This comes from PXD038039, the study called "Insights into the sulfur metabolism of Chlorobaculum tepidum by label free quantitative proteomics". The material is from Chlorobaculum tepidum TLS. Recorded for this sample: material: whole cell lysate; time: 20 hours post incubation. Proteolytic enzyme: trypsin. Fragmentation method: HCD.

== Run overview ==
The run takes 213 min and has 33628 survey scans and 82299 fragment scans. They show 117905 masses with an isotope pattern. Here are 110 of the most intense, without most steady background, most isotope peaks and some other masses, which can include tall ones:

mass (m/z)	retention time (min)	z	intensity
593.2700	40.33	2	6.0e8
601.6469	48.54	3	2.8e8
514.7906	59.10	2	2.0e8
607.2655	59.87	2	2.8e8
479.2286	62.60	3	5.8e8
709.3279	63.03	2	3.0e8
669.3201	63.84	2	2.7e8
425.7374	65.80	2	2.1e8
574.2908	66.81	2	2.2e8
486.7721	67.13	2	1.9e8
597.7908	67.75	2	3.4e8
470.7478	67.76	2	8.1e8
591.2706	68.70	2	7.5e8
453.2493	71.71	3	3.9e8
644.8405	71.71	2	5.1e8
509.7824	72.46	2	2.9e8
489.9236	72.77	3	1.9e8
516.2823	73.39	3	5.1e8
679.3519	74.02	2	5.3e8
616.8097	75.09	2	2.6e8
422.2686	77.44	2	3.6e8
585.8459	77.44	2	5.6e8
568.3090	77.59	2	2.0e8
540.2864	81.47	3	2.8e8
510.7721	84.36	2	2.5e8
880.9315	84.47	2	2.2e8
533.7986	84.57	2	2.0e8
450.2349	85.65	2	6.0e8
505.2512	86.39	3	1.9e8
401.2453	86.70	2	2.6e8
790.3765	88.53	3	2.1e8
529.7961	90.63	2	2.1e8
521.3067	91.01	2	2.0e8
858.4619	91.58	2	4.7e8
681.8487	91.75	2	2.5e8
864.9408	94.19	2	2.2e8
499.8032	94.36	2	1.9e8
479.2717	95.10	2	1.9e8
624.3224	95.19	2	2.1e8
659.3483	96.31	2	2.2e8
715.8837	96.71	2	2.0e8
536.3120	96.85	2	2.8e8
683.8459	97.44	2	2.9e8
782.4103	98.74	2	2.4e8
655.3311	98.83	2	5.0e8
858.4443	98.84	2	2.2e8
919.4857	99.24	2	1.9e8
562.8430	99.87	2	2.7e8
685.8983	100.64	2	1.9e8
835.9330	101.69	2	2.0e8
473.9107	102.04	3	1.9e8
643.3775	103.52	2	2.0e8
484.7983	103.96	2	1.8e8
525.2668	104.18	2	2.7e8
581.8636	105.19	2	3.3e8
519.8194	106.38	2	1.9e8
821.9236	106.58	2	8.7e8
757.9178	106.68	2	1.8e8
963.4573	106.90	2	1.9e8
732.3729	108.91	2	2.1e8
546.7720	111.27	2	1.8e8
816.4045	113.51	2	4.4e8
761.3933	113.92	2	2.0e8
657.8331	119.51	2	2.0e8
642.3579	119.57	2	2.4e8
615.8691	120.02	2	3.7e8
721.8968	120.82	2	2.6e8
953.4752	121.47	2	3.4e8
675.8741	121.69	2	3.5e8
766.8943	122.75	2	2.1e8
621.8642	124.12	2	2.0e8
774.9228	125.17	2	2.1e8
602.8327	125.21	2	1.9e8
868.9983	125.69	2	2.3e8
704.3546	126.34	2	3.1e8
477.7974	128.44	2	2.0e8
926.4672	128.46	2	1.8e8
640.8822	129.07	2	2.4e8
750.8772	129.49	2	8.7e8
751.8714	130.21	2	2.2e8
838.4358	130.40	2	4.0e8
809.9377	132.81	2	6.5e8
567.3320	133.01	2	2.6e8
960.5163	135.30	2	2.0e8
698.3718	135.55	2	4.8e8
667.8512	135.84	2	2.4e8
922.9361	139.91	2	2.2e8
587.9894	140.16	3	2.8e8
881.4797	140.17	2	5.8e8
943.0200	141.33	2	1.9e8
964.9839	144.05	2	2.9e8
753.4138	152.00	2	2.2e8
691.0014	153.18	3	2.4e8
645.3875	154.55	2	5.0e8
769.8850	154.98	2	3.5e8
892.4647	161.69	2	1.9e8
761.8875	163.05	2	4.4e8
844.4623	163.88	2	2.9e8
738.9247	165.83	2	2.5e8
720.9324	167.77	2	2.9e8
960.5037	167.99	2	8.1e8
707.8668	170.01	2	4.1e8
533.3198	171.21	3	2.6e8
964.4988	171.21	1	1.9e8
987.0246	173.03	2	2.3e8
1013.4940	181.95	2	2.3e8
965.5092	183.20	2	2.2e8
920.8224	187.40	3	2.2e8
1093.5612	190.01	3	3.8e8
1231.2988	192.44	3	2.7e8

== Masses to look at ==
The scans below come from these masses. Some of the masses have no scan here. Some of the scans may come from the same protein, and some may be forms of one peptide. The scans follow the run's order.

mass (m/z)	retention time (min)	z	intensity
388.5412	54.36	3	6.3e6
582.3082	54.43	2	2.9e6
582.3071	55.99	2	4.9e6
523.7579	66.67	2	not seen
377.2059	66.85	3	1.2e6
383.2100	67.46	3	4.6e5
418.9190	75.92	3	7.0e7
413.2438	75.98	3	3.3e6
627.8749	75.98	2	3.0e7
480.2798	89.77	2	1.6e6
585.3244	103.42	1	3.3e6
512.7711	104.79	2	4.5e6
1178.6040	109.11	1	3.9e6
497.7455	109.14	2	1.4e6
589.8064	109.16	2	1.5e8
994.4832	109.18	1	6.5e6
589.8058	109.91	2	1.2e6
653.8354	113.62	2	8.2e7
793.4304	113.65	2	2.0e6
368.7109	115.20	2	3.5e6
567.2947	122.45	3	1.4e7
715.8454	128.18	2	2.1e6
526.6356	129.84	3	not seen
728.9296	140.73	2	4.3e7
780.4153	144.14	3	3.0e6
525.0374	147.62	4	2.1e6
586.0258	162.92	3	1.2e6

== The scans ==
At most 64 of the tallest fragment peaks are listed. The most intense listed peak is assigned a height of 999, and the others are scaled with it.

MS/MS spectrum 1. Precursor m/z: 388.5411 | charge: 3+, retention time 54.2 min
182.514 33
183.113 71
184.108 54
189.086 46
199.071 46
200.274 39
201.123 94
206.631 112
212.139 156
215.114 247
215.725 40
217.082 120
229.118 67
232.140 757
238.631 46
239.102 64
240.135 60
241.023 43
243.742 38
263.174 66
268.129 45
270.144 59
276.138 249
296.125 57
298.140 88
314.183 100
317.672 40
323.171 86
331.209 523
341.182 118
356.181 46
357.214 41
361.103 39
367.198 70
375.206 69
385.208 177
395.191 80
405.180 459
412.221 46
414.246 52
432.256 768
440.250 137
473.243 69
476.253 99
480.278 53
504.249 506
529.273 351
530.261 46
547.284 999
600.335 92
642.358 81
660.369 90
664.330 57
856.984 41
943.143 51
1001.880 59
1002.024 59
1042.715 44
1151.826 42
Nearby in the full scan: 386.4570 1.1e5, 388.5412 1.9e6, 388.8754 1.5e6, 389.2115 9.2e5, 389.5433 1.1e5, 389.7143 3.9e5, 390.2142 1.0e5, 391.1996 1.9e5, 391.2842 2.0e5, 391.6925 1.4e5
Assigned peaks: 232.140 y2; 331.209 y3; 432.256 y4; 547.284 y5; 660.369 y6; 276.138 b2; 405.180 b3; 504.249 b4; 215.114 y2-NH3; 314.183 y3-NH3; 414.246 y4-H2O; 529.273 y5-H2O; 530.261 y5-NH3; 642.358 y6-H2O; 212.139 b2-CH4SO; 341.182 b3-CH4SO; 440.250 b4-CH4SO; 476.253 a4; 183.113 int TV-H2O; 189.086 int DT-CO; 199.071 int DT-H2O; 201.123 int TV; 217.082 int DT; 229.118 int EV; 357.214 int KEV
Potential peptides:
1) M[Oxidation]KEVIDTVGR: 0.99
Source protein: Small ribosomal subunit protein uS9 (rpsI, Q8KBK5)

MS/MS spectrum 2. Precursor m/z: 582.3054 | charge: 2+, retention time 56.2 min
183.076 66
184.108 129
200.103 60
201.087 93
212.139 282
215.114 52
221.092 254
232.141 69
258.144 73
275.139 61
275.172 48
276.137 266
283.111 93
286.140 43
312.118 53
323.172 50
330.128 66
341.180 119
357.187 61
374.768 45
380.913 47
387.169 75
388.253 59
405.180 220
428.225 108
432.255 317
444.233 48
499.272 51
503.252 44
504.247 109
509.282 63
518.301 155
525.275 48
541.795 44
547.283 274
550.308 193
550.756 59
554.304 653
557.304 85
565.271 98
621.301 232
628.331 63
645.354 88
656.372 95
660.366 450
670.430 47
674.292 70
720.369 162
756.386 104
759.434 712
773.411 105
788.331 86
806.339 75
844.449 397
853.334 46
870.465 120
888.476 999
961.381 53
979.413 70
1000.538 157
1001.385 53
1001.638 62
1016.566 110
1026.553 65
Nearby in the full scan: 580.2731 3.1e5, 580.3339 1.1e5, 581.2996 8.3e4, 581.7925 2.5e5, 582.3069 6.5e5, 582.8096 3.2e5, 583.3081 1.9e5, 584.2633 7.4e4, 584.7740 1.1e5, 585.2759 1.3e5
Same neutral mass as scan 1, at another charge, but 2 min later. The peaks in common include scan 1's b2, b3, b4, y2, y4, y5 and y6.
Assigned peaks: 232.141 y2; 432.255 y4; 547.283 y5; 660.366 y6; 759.434 y7; 888.476 y8; 1016.566 y9; 276.137 b2; 405.180 b3; 504.247 b4; 215.114 y2-NH3; 870.465 y8-H2O; 212.139 b2-CH4SO; 341.180 b3-CH4SO; 387.169 b3-H2O; 550.308 parent-CH4SO^2; 258.144 int KE
Potential peptides:
1) M[Oxidation]KEVIDTVGR: 0.99
Source protein: Small ribosomal subunit protein uS9 (rpsI, Q8KBK5)

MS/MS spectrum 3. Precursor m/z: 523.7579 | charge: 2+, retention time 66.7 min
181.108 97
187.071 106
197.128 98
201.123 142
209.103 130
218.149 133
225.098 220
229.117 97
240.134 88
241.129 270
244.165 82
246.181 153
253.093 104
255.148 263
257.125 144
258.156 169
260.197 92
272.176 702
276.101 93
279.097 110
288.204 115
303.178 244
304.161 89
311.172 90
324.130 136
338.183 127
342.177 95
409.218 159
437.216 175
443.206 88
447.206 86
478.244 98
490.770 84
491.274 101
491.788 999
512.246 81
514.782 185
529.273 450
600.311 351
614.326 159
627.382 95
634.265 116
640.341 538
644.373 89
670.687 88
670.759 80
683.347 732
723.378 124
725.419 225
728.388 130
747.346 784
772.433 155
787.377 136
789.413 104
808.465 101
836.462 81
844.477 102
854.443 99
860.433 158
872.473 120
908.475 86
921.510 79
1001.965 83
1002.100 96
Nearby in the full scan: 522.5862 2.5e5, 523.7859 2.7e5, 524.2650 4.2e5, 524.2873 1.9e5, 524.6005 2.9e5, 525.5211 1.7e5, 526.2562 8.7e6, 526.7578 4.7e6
Assigned peaks: 303.178 y2; 529.273 y4; 600.311 y5; 747.346 y6; 860.433 y7; 447.206 b3; 512.246 y4-NH3; 683.347 y6-CH4SO; 272.176 a2
Potential peptides:
1) WIM[Oxidation]APEQR: 0.99
Source protein: VWFA domain-containing protein (CT2279, Q8KA89)

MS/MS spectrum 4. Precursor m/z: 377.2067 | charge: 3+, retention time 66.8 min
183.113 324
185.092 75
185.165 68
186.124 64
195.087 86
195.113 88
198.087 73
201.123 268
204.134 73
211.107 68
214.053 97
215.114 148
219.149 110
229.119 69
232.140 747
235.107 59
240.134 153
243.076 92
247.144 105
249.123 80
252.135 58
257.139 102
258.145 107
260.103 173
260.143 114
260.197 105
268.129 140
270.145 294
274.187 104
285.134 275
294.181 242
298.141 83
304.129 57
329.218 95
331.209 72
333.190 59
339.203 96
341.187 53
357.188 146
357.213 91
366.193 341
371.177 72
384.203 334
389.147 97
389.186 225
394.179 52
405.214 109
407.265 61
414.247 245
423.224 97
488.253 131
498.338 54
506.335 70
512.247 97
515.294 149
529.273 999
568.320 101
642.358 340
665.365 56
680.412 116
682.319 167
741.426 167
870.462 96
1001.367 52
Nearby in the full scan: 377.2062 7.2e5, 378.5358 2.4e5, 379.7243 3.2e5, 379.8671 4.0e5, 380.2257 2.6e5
Assigned peaks: 232.140 y2; 331.209 y3; 414.247 y4; 529.273 y5; 642.358 y6; 741.426 y7; 870.462 y8; 260.143 b2; 389.186 b3; 488.253 b4; 215.114 y2-NH3; 512.247 y5-NH3; 371.177 b3-H2O; 240.134 int T[Dehydrated]VG; 298.141 int DT[Dehydrated]V; 339.203 int KEV-H2O; 357.213 int KEV
Potential peptides:
1) MKEVIDT[Dehydrated]VGR: 0.85
2) anything else: 0.15
Source protein: Small ribosomal subunit protein uS9 (rpsI, Q8KBK5)

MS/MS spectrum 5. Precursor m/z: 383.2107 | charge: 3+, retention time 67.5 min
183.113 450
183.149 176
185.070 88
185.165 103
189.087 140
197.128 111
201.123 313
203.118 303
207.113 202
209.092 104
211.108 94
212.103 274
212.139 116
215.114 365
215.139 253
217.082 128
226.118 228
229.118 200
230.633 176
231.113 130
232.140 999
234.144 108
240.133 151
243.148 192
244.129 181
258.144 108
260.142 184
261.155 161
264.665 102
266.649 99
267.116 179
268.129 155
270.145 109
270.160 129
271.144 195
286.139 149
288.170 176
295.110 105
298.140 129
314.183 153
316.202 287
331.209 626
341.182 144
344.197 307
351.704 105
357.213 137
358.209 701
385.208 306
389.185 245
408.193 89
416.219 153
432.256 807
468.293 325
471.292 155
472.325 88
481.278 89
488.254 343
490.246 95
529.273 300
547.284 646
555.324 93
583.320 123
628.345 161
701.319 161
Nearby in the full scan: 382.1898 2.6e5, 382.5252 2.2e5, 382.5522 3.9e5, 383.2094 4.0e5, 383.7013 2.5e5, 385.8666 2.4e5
Against scan 2, this peptide measures about 15.99 Da lighter. Recurring here: that scan's y2, y4 and y5. Moved by the same mass: scan 2's b3 to 389.185, b4 to 488.254.
Assigned peaks: 232.140 y2; 331.209 y3; 432.256 y4; 547.284 y5; 260.142 b2; 389.185 b3; 488.254 b4; 215.114 y2-NH3; 314.183 y3-NH3; 529.273 y5-H2O; 240.133 int TVG-H2O; 258.144 int TVG; 357.213 int KEV
Potential peptides:
1) MKEVIDTVGR: 0.99
Source protein: Small ribosomal subunit protein uS9 (rpsI, Q8KBK5)

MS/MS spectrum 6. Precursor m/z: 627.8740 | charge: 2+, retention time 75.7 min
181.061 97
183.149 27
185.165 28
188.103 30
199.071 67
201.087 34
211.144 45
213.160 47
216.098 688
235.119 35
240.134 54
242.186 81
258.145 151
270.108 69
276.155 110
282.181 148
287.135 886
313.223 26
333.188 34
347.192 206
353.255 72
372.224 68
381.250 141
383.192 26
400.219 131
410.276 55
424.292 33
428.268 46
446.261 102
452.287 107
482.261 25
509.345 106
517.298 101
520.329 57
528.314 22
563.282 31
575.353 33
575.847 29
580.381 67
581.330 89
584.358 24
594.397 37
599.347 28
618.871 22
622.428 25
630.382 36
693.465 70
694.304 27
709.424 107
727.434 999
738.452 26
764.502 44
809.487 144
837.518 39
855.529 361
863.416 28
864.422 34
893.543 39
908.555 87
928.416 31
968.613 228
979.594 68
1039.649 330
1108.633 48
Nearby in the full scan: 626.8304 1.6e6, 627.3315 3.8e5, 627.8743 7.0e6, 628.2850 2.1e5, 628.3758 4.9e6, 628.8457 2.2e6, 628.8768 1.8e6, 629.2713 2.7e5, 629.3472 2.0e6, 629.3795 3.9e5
Assigned peaks: 276.155 y2; 347.192 y3; 446.261 y4; 517.298 y5; 630.382 y6; 727.434 y7; 855.529 y8; 428.268 y8^2; 968.613 y9; 1039.649 y10; 520.329 y10^2; 584.358 y11^2; 216.098 b2; 287.135 b3; 400.219 b4; 528.314 b5; 738.452 b7; 809.487 b8; 908.555 b9; 979.594 b10; 1108.633 b11; 258.145 y2-H2O; 709.424 y7-H2O; 837.518 y8-H2O; 575.353 y11-H2O^2; 575.847 y11-NH3^2; 199.071 b2-NH3; 270.108 b3-NH3; 383.192 b4-NH3; 188.103 a2; 372.224 a4; 618.871 parent-H2O^2; 183.149 int PL-CO; 201.087 int AE; 211.144 int PL; 242.186 int LK; 282.181 int PLA; 313.223 int ALK; 381.250 int PLAV; 410.276 int ALKP; 452.287 int PLAVA; 581.330 int PLAVAE
Potential peptides:
1) SQALKPLAVAEK: 0.99
Source protein: Small ribosomal subunit protein uS9 (rpsI, Q8KBK5)

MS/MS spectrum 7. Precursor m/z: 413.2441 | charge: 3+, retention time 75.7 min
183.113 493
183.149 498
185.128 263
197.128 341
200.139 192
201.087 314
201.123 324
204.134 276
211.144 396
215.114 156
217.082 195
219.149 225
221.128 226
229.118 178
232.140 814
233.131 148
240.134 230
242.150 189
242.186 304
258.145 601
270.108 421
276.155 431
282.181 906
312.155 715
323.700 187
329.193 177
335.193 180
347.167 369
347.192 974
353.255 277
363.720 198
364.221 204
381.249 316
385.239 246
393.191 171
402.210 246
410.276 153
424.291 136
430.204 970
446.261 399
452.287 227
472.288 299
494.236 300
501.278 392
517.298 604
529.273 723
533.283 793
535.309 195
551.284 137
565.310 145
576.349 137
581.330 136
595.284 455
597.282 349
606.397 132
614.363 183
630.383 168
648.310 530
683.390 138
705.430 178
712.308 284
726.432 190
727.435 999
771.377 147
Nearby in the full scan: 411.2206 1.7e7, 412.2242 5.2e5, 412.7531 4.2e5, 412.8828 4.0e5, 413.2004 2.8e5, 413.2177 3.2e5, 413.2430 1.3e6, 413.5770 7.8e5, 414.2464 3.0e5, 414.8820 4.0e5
Relative to scan 6, the neutral mass is about 17.02 Da lighter. Recurring here: scan 6's y2, y3, y4, y5, y6 and y7. Shifted by that mass: scan 6's b3 to 270.108.
Assigned peaks: 276.155 y2; 347.192 y3; 446.261 y4; 517.298 y5; 630.383 y6; 727.435 y7; 364.221 y7^2; 270.108 b3; 258.145 y2-H2O; 242.150 int AVA; 282.181 int PLA; 381.249 int PLAV; 410.276 int ALKP; 452.287 int PLAVA; 581.330 int PLAVAE
Potential peptides:
1) SQ[Ammonia-loss]ALKPLAVAEK: 0.70
2) anything else: 0.30
Source protein: Small ribosomal subunit protein uS9 (rpsI, Q8KBK5), if the peptide is right

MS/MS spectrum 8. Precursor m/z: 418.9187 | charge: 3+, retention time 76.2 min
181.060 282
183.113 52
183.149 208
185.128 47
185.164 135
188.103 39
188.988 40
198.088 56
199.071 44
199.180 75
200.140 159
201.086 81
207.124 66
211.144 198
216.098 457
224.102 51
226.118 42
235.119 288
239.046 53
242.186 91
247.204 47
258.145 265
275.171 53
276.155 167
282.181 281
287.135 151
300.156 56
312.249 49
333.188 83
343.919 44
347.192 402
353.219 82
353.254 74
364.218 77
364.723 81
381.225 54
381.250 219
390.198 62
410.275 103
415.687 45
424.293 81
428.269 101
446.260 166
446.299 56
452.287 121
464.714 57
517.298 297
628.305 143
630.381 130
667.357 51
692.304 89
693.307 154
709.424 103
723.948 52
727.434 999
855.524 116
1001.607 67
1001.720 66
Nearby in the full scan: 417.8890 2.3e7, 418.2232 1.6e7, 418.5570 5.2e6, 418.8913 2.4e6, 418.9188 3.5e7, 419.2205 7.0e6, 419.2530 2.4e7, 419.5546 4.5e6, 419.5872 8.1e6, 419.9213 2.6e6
Same neutral mass as scan 6, in a different charge state. Recurring here: scan 6's y2, y3, y4, y5, y6, y7, y8 and y8^2.
Assigned peaks: 276.155 y2; 347.192 y3; 446.260 y4; 517.298 y5; 630.381 y6; 727.434 y7; 364.218 y7^2; 855.524 y8; 428.269 y8^2; 216.098 b2; 287.135 b3; 258.145 y2-H2O; 709.424 y7-H2O; 198.088 b2-H2O; 199.071 b2-NH3; 188.103 a2; 183.149 int PL-CO; 185.128 int AL; 201.086 int AE; 211.144 int PL; 242.186 int LK; 282.181 int PLA; 300.156 int VAE; 381.250 int PLAV; 410.275 int ALKP; 452.287 int PLAVA
Potential peptides:
1) SQALKPLAVAEK: 0.99
Source protein: Small ribosomal subunit protein uS9 (rpsI, Q8KBK5)

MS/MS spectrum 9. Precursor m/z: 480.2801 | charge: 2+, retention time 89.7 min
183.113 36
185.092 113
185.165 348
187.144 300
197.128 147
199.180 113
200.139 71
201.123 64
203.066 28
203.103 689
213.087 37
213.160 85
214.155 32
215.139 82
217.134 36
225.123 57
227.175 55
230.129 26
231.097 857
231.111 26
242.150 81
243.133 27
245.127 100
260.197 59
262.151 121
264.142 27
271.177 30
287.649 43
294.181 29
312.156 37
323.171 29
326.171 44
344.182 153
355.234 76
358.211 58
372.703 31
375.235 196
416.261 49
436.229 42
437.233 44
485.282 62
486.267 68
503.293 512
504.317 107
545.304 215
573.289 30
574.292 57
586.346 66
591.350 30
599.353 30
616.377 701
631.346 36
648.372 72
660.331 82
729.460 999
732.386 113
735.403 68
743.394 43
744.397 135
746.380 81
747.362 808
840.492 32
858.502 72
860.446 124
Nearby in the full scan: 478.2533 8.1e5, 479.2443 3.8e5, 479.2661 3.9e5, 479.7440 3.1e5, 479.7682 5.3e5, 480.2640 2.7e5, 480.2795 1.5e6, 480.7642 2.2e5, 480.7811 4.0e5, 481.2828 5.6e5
Assigned peaks: 262.151 y2; 375.235 y3; 503.293 y4; 616.377 y5; 729.460 y6; 858.502 y7; 231.097 b2; 344.182 b3; 245.127 y2-NH3; 358.211 y3-NH3; 485.282 y4-H2O; 486.267 y4-NH3; 599.353 y5-NH3; 840.492 y7-H2O; 213.087 b2-H2O; 326.171 b3-H2O; 203.103 a2; 183.113 int IS-H2O; 199.180 int LL-CO; 201.123 int IS; 214.155 int LQ-CO; 215.139 int EL-CO; 225.123 int EL-H2O; 227.175 int LL; 242.150 int LQ; 243.133 int EL; 355.234 int LLQ
Potential peptides:
1) TELLQISR: 0.99
Source protein: VWFA domain-containing protein (CT2279, Q8KA89)

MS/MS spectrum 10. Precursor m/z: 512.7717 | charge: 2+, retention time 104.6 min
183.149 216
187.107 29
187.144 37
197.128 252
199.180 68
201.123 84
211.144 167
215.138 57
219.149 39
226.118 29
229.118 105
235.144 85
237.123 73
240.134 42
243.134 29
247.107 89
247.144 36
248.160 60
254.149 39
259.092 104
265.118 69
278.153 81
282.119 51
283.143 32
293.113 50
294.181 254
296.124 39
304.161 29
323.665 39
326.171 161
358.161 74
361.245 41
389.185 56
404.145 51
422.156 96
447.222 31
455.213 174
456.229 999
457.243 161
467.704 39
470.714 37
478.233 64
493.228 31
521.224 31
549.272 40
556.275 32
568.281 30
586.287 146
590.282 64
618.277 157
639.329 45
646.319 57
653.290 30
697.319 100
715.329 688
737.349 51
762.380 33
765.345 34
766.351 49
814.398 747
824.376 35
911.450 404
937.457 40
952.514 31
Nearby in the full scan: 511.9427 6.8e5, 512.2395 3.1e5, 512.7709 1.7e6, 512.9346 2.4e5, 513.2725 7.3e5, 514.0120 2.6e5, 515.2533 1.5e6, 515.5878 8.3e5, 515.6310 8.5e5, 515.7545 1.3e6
Assigned peaks: 294.181 y2; 457.243 y3; 586.287 y4; 715.329 y5; 814.398 y6; 911.450 y7; 456.229 y7^2; 211.144 b2; 568.281 y4-H2O; 697.319 y5-H2O; 447.222 y7-H2O^2; 183.149 a2; 197.128 int PV; 201.123 int VE-CO; 229.118 int VE; 259.092 int EE; 265.118 int EY-CO; 293.113 int EY; 326.171 int PVE; 358.161 int VEE; 404.145 int EEY-H2O; 422.156 int EEY; 455.213 int PVEE; 521.224 int VEEY; 618.277 int PVEEY; 765.345 int PVEEYF
Potential peptides:
1) LPVEEYFK: 0.99
Source protein: Small ribosomal subunit protein uS9 (rpsI, Q8KBK5)

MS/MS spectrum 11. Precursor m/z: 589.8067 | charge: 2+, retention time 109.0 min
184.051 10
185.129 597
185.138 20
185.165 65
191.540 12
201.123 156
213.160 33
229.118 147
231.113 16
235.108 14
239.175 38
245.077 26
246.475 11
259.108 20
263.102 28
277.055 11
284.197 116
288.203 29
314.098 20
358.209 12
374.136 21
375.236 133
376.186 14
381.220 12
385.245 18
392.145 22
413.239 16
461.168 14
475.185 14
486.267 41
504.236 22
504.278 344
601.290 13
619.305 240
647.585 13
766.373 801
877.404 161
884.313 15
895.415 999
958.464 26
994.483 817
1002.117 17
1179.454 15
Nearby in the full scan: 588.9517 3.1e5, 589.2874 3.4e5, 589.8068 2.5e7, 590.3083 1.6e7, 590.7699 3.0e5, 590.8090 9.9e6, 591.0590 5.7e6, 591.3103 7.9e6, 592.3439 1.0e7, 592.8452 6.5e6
Assigned peaks: 288.203 y2; 375.236 y3; 504.278 y4; 619.305 y5; 766.373 y6; 895.415 y7; 994.483 y8; 185.129 b2; 284.197 b3; 413.239 b4; 358.209 y3-NH3; 486.267 y4-H2O; 601.290 y5-H2O; 877.404 y7-H2O; 385.245 a4; 185.165 int LV-CO; 201.123 int SI; 213.160 int LV; 229.118 int VE; 235.108 int FD-CO; 245.077 int DE; 263.102 int FD; 374.136 int EFD-H2O; 376.186 int VEF; 392.145 int EFD
Potential peptides:
1) ALVEFDESIR: 0.99
Source protein: Small ribosomal subunit protein uS9 (rpsI, Q8KBK5)

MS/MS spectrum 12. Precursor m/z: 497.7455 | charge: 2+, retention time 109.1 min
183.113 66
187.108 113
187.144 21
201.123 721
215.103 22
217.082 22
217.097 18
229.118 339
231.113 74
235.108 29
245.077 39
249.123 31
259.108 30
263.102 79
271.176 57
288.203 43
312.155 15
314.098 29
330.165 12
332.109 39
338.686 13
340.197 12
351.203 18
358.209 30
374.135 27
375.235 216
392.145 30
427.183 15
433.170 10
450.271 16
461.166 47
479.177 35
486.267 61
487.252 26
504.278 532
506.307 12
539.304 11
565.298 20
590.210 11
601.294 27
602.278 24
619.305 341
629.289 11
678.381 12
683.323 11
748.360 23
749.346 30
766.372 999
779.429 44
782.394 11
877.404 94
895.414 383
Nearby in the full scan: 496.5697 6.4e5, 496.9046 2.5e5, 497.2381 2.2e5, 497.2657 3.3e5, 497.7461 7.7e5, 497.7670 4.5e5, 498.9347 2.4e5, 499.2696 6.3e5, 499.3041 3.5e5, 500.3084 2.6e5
Compared with scan 11, the neutral mass is about 184.12 Da lighter. The two peak together, so the shorter may have broken off the longer in the ion source. Shared peaks include scan 11's y2, y3, y4, y5, y6 and y7. Shifted by that mass: scan 11's b4 to 229.118 (b2 here).
Assigned peaks: 288.203 y2; 375.235 y3; 504.278 y4; 619.305 y5; 766.372 y6; 895.414 y7; 229.118 b2; 271.176 y2-NH3; 358.209 y3-NH3; 486.267 y4-H2O; 487.252 y4-NH3; 601.294 y5-H2O; 602.278 y5-NH3; 748.360 y6-H2O; 749.346 y6-NH3; 877.404 y7-H2O; 201.123 a2; 217.082 int ES; 235.108 int FD-CO; 245.077 int DE; 263.102 int FD; 312.155 int ESI-H2O; 314.098 int DES-H2O; 330.165 int ESI; 332.109 int DES; 374.135 int EFD-H2O; 392.145 int EFD; 479.177 int FDES
Potential peptides:
1) VEFDESIR: 0.99
Source protein: Small ribosomal subunit protein uS9 (rpsI, Q8KBK5)

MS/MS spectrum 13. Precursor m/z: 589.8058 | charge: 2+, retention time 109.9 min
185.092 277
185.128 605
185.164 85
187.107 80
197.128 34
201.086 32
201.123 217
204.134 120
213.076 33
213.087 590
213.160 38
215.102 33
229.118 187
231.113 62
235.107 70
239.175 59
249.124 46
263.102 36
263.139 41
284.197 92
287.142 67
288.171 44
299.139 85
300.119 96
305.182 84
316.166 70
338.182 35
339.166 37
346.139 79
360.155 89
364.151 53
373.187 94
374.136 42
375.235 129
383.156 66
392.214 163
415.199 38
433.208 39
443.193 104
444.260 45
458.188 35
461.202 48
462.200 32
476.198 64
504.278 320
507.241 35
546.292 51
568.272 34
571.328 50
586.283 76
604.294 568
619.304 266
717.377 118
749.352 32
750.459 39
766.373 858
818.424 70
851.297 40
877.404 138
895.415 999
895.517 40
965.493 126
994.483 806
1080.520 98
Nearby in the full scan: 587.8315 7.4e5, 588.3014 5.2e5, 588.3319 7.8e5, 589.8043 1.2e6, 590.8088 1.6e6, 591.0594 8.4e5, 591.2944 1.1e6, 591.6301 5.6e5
The same precursor as scan 11. Shared peaks include scan 11's b2, b3, y3, y4, y5, y6, y7 and y8.
Assigned peaks: 375.235 y3; 504.278 y4; 619.304 y5; 766.373 y6; 895.415 y7; 994.483 y8; 185.128 b2; 284.197 b3; 749.352 y6-NH3; 877.404 y7-H2O; 185.164 int LV-CO; 201.123 int SI; 213.160 int LV; 229.118 int VE; 235.107 int FD-CO; 263.102 int FD
Potential peptides:
1) ALVEFDESIR: 0.99
Source protein: Small ribosomal subunit protein uS9 (rpsI, Q8KBK5)

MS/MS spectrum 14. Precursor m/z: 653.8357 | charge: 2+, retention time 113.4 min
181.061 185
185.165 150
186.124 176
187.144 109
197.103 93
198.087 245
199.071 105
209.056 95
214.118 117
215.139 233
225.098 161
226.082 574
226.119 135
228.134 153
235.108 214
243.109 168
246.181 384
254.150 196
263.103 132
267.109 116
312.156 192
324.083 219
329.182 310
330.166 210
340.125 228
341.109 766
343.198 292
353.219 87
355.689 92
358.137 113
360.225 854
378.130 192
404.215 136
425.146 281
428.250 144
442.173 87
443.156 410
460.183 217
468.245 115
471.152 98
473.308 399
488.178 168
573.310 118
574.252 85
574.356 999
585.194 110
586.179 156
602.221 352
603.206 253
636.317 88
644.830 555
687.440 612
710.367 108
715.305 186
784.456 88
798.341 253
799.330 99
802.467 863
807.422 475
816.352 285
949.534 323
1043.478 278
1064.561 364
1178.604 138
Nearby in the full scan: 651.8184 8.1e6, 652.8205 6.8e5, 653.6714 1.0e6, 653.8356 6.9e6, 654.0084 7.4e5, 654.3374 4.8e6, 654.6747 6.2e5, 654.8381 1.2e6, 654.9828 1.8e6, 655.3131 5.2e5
Assigned peaks: 246.181 y2; 360.225 y3; 473.308 y4; 574.356 y5; 687.440 y6; 802.467 y7; 949.534 y8; 1064.561 y9; 1178.604 y10; 243.109 b2; 358.137 b3; 343.198 y3-NH3; 784.456 y7-H2O; 225.098 b2-H2O; 226.082 b2-NH3; 340.125 b3-H2O; 341.109 b3-NH3; 488.178 b4-NH3; 602.221 b5-H2O; 603.206 b5-NH3; 715.305 b6-H2O; 816.352 b7-H2O; 1043.478 b9-H2O; 644.830 parent-H2O^2; 186.124 int NV-CO; 187.144 int IT-CO; 214.118 int NV; 215.139 int IT; 228.134 int IN; 235.108 int DF-CO; 263.103 int DF; 312.156 int DIT-H2O; 329.182 int TIN; 330.166 int DIT; 378.130 int DFD; 428.250 int TINV
Potential peptides:
1) QNDFDITINVK: 0.99
Source protein: Small ribosomal subunit protein uS9 (rpsI, Q8KBK5)

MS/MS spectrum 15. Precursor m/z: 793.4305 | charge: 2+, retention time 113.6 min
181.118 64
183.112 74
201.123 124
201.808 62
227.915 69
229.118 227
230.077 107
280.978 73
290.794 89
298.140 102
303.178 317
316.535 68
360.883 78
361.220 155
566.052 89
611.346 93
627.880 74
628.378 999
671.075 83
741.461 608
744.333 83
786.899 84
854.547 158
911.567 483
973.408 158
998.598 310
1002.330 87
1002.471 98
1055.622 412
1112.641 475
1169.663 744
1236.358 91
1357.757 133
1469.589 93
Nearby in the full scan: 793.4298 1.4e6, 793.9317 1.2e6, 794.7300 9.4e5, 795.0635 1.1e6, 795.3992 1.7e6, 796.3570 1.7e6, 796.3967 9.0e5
Assigned peaks: 361.220 y3; 628.378 y6; 741.461 y7; 854.547 y8; 911.567 y9; 998.598 y10; 1055.622 y11; 1112.641 y12; 1169.663 y13; 229.118 b2; 611.346 y6-NH3; 298.140 b3-H2O; 201.123 a2
Potential peptides:
1) IDSTGGGSGILPAVSVR: 0.99
Source protein: VWFA domain-containing protein (CT2279, Q8KA89)

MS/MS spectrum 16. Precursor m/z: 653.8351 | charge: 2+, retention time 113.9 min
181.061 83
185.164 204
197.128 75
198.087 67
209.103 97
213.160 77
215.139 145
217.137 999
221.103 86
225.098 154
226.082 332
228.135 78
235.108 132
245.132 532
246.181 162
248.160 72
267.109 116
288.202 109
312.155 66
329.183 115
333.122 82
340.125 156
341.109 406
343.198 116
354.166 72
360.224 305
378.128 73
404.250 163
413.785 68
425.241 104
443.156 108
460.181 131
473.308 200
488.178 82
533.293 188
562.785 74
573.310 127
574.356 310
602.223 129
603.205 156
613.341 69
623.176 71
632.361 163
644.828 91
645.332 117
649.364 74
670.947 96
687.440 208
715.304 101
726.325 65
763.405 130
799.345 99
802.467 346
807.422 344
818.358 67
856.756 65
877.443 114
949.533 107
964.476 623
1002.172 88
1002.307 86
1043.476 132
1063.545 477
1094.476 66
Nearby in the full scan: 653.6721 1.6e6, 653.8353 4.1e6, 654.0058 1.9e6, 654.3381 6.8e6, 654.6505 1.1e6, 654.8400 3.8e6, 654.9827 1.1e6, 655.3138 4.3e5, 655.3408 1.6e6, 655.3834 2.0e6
Same precursor as scan 14. Recurring here: scan 14's y2, y3, y4, y5, y6, y7 and y8.
Assigned peaks: 246.181 y2; 360.224 y3; 473.308 y4; 574.356 y5; 687.440 y6; 802.467 y7; 949.533 y8; 343.198 y3-NH3; 225.098 b2-H2O; 226.082 b2-NH3; 340.125 b3-H2O; 341.109 b3-NH3; 488.178 b4-NH3; 602.223 b5-H2O; 603.205 b5-NH3; 715.304 b6-H2O; 1043.476 b9-H2O; 644.828 parent-H2O^2; 329.183 int TIN; 378.128 int DFD; 645.332 parent-H2O^2 iso1
Potential peptides:
1) QNDFDITINVK: 0.99
Source protein: Small ribosomal subunit protein uS9 (rpsI, Q8KBK5)
Probably mixed in: MLVSNMVEGVTK, 2+, precursor 654.34. Ions: 245.132 b2; 248.160 y2; 404.250 y4; 533.293 y5; 632.361 y6; 763.405 y7; 877.443 y8; 964.476 y9; 1063.545 y10

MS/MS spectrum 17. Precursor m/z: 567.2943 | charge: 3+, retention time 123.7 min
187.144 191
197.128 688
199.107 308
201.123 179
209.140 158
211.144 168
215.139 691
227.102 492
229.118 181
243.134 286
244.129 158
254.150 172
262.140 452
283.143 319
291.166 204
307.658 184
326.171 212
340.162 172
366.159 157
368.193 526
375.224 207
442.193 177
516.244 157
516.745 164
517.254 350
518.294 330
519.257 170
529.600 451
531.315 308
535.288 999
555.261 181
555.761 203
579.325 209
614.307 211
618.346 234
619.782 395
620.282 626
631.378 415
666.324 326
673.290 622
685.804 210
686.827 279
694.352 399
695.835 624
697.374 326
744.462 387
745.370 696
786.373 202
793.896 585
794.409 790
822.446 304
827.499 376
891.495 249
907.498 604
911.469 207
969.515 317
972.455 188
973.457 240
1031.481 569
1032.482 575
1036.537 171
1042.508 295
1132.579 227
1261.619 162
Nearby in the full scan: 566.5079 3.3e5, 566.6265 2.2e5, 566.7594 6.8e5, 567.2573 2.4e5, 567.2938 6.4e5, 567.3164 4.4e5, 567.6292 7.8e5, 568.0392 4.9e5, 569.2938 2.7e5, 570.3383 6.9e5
Compared with scan 10, this peptide measures about 675.33 Da heavier. Shared peaks include that scan's b2. Moved by the same mass, divided by the ion's charge: scan 10's y2 to 969.515 (y7 here), y3 to 1132.579 (y8 here), y4 to 1261.619 (y9 here), y7^2 to 793.896 (y12^2 here).
Assigned peaks: 579.325 y4; 694.352 y5; 822.446 y6; 969.515 y7; 1132.579 y8; 1261.619 y9; 695.835 y10^2; 745.370 y11^2; 793.896 y12^2; 529.600 y12^3; 211.144 b2; 686.827 y10-H2O^2
Potential peptides:
1) LPVEEYFKDEFKR: 0.99
Source protein: Small ribosomal subunit protein uS9 (rpsI, Q8KBK5)

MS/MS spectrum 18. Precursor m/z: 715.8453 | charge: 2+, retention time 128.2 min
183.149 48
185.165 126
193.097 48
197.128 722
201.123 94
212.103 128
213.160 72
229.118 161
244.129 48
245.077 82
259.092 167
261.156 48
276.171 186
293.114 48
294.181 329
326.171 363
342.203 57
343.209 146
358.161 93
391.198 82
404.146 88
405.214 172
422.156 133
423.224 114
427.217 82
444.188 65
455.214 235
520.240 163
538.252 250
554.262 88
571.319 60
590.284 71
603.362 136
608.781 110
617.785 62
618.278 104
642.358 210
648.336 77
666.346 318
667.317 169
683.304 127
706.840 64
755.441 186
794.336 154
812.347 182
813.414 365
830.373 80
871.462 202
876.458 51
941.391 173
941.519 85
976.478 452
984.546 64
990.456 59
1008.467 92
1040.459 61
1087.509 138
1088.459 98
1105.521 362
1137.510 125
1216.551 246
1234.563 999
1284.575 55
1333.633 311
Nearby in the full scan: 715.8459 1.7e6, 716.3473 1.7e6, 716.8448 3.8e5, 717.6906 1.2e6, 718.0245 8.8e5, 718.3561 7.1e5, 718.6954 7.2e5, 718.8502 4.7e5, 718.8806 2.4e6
Assigned peaks: 294.181 y2; 423.224 y3; 538.252 y4; 666.346 y5; 813.414 y6; 976.478 y7; 1105.521 y8; 1234.563 y9; 617.785 y9^2; 1333.633 y10; 667.317 y10^2; 197.128 b2; 326.171 b3; 455.214 b4; 618.278 b5; 1008.467 b8; 1137.510 b9; 1284.575 b10; 276.171 y2-H2O; 405.214 y3-H2O; 520.240 y4-H2O; 648.336 y5-H2O; 1087.509 y8-H2O; 1216.551 y9-H2O; 608.781 y9-H2O^2; 990.456 b8-H2O; 427.217 a4; 590.284 a5; 706.840 parent-H2O^2; 201.123 int VE-CO; 229.118 int VE; 244.129 int KD; 245.077 int DE; 259.092 int EE; 293.114 int EY; 358.161 int VEE; 391.198 int FKD; 404.146 int EEY-H2O; 422.156 int EEY; 554.262 int YFKD
Potential peptides:
1) PVEEYFKDEFK: 0.99
Source protein: Small ribosomal subunit protein uS9 (rpsI, Q8KBK5)

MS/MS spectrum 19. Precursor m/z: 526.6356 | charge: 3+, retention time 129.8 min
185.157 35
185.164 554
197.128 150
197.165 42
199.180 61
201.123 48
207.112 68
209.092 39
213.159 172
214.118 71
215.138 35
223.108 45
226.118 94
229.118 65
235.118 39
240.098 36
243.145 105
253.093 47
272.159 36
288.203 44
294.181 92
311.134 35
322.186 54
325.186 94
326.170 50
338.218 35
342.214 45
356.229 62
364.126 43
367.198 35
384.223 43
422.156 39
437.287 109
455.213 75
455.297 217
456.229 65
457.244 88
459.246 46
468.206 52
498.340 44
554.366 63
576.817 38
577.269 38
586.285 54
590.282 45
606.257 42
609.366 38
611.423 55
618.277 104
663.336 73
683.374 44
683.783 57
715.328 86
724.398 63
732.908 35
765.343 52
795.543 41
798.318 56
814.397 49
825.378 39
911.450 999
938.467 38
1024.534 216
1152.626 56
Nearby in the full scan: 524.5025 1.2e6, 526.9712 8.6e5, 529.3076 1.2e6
Against scan 10, this peptide measures about 553.36 Da heavier. Shared peaks include scan 10's y2, y3, y4, y5, y6, y7 and y7^2.
Assigned peaks: 294.181 y2; 457.244 y3; 586.285 y4; 715.328 y5; 814.397 y6; 911.450 y7; 456.229 y7^2; 1024.534 y8; 1152.626 y9; 576.817 y9^2; 683.374 y11^2; 732.908 y12^2; 213.159 b2; 554.366 b5; 724.398 y12-NH3^2; 185.164 a2; 197.128 int PV; 201.123 int VE-CO; 214.118 int VN; 229.118 int VE; 243.145 int NK; 326.170 int PVE; 342.214 int VNK; 356.229 int NKL; 422.156 int EEY; 455.213 int PVEE; 455.297 int VNKL; 618.277 int PVEEY; 765.343 int PVEEYF
Potential peptides:
1) IVVNKLPVEEYFK: 0.99
Source protein: Small ribosomal subunit protein uS9 (rpsI, Q8KBK5)

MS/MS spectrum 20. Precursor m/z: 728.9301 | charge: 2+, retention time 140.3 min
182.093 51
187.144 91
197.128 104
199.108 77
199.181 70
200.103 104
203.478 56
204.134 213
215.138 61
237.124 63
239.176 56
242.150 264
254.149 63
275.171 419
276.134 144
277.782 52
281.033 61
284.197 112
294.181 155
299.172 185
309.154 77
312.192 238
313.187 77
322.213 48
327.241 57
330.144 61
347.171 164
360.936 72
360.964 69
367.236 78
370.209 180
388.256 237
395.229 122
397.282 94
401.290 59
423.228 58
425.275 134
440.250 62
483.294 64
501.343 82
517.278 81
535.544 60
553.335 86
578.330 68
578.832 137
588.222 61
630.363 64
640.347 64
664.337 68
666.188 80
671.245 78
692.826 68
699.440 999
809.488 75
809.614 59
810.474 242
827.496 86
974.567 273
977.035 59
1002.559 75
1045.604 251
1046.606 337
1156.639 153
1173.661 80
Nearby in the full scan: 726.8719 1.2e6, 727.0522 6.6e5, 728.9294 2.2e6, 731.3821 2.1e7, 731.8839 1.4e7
Assigned peaks: 204.134 y2; 275.171 y3; 388.256 y4; 501.343 y5; 699.440 y7; 827.496 y8; 974.567 y9; 1045.604 y10; 1173.661 y11; 284.197 b3; 483.294 b5; 630.363 b6; 809.488 y8-H2O; 810.474 y8-NH3; 1156.639 y11-NH3; 578.330 y11-H2O^2; 395.229 b4-NH3; 187.144 int TL-CO; 197.128 int TL-H2O; 199.108 int PT; 200.103 int QA; 215.138 int TL; 242.150 int IQ; 276.134 int FQ; 294.181 int PTL-H2O; 299.172 int GIQ; 312.192 int PTL; 313.187 int IQA; 347.171 int QAF; 370.209 int GIQA; 425.275 int PTLI; 440.250 int QPTL; 553.335 int PTLIAG
Potential peptides:
1) LGIQAFQPTLIAGK: 0.75
2) anything else: 0.25

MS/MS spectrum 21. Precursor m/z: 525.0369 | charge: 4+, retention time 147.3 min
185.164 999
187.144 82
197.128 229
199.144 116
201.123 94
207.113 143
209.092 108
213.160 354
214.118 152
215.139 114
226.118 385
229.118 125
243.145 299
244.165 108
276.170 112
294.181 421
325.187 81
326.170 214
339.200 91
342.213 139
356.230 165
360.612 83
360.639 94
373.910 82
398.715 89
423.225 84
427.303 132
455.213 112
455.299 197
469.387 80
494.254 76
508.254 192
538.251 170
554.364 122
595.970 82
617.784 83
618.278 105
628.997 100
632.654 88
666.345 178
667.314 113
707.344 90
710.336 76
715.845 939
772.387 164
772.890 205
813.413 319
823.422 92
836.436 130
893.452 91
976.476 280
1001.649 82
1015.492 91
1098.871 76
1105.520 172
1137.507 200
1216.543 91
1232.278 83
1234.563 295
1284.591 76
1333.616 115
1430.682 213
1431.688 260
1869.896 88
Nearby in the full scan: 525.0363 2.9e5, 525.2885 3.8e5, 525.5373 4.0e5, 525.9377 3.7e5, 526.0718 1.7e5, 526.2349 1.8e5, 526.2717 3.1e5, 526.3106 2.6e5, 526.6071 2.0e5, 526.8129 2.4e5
Relative to scan 19, this peptide measures about 519.23 Da heavier. The peaks in common include scan 19's b2, b5 and y2. Shifted by that mass, divided by the ion's charge: that scan's y3 to 976.476 (y7 here), y4 to 1105.520 (y8 here), y5 to 1234.563 (y9 here), y7 to 1430.682 (y11 here), y7^2 to 715.845 (y11^2 here).
Assigned peaks: 294.181 y2; 423.225 y3; 538.251 y4; 666.345 y5; 813.413 y6; 976.476 y7; 1105.520 y8; 1234.563 y9; 617.784 y9^2; 667.314 y10^2; 1430.682 y11; 715.845 y11^2; 772.387 y12^2; 836.436 y13^2; 893.452 y14^2; 595.970 y14^3; 628.997 y15^3; 213.160 b2; 554.364 b5; 276.170 y2-H2O; 1216.543 y9-H2O; 185.164 a2; 197.128 int PV; 199.144 int VV; 201.123 int VE-CO; 214.118 int VN; 229.118 int VE; 243.145 int NK; 326.170 int PVE; 342.213 int VNK; 356.230 int NKL; 455.213 int PVEE; 455.299 int VNKL; 618.278 int PVEEY; 772.890 y12^2 iso1; 1431.688 y11 iso1
Potential peptides:
1) IVVNKLPVEEYFKDEFK: 0.99
Source protein: Small ribosomal subunit protein uS9 (rpsI, Q8KBK5)

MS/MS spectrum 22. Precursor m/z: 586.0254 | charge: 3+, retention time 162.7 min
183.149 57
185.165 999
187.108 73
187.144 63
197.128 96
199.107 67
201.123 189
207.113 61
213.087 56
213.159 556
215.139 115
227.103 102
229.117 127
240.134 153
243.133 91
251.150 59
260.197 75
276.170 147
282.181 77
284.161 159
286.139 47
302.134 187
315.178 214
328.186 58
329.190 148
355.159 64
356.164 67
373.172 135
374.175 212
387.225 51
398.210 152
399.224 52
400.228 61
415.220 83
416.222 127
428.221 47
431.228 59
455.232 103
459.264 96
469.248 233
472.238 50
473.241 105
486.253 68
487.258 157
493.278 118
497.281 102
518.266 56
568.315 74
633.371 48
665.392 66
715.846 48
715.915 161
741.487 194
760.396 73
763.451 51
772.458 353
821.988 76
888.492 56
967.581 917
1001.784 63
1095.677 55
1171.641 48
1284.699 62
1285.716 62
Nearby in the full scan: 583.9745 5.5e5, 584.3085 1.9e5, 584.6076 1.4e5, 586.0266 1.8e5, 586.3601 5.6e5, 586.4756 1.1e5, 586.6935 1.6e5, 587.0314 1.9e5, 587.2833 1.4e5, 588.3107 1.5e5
Assigned peaks: 260.197 y2; 187.144 y3^2; 741.487 y7; 967.581 y9; 1095.677 y10; 665.392 y12^2; 715.915 y13^2; 772.458 y14^2; 821.988 y15^2; 213.159 b2; 763.451 y14-H2O^2; 185.165 a2; 197.128 int LT-H2O; 199.107 int PE-CO; 201.123 int SL; 215.139 int LT; 227.103 int PE; 276.170 int FK; 282.181 int PLA
Potential peptides:
1) IVLTSFKPEPLASLIK: 0.99
Source protein: VWFA domain-containing protein (CT2279, Q8KA89)

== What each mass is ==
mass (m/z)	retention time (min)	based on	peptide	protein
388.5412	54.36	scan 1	M[Oxidation]KEVIDTVGR	rpsI
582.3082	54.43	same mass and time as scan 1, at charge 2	M[Oxidation]KEVIDTVGR	rpsI
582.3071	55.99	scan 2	M[Oxidation]KEVIDTVGR	rpsI
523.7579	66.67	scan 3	WIM[Oxidation]APEQR	VWFA domain-containing protein (Q8KA89)
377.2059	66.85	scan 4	MKEVIDT[Dehydrated]VGR	rpsI
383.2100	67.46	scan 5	MKEVIDTVGR	rpsI
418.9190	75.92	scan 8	SQALKPLAVAEK	rpsI
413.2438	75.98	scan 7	SQ[Ammonia-loss]ALKPLAVAEK (uncertain)	rpsI, if the peptide is right
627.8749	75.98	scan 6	SQALKPLAVAEK	rpsI
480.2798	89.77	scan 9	TELLQISR	VWFA domain-containing protein (Q8KA89)
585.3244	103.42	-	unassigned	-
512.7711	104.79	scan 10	LPVEEYFK	rpsI
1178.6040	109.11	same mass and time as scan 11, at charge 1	ALVEFDESIR	rpsI
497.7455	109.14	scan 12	VEFDESIR	rpsI
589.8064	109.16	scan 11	ALVEFDESIR	rpsI
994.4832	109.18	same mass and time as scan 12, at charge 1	VEFDESIR	rpsI
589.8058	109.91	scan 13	ALVEFDESIR	rpsI
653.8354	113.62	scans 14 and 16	QNDFDITINVK	rpsI
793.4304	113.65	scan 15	IDSTGGGSGILPAVSVR	VWFA domain-containing protein (Q8KA89)
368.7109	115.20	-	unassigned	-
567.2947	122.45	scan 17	LPVEEYFKDEFKR	rpsI
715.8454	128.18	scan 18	PVEEYFKDEFK	rpsI
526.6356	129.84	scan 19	IVVNKLPVEEYFK	rpsI
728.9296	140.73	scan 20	LGIQAFQPTLIAGK (uncertain)	-
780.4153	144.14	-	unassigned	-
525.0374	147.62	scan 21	IVVNKLPVEEYFKDEFK	rpsI
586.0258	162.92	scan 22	IVLTSFKPEPLASLIK	VWFA domain-containing protein (Q8KA89)

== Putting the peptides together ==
- Scans 1, 2, 4, 5, 6, 8, 10, 11, 12, 13, 14, 16, 17, 18, 19 and 21: 10 peptides of Small ribosomal subunit protein uS9 (rpsI, Q8KBK5). These scans cover residues 1-10, 27-67 and 85-94 of its 129 residues. Scan 7 may belong here too.
- Scans 3, 9, 15 and 22: 4 peptides of VWFA domain-containing protein (CT2279, Q8KA89). These scans cover residues 36-52, 116-123, 249-264 and 296-303 of its 335 residues.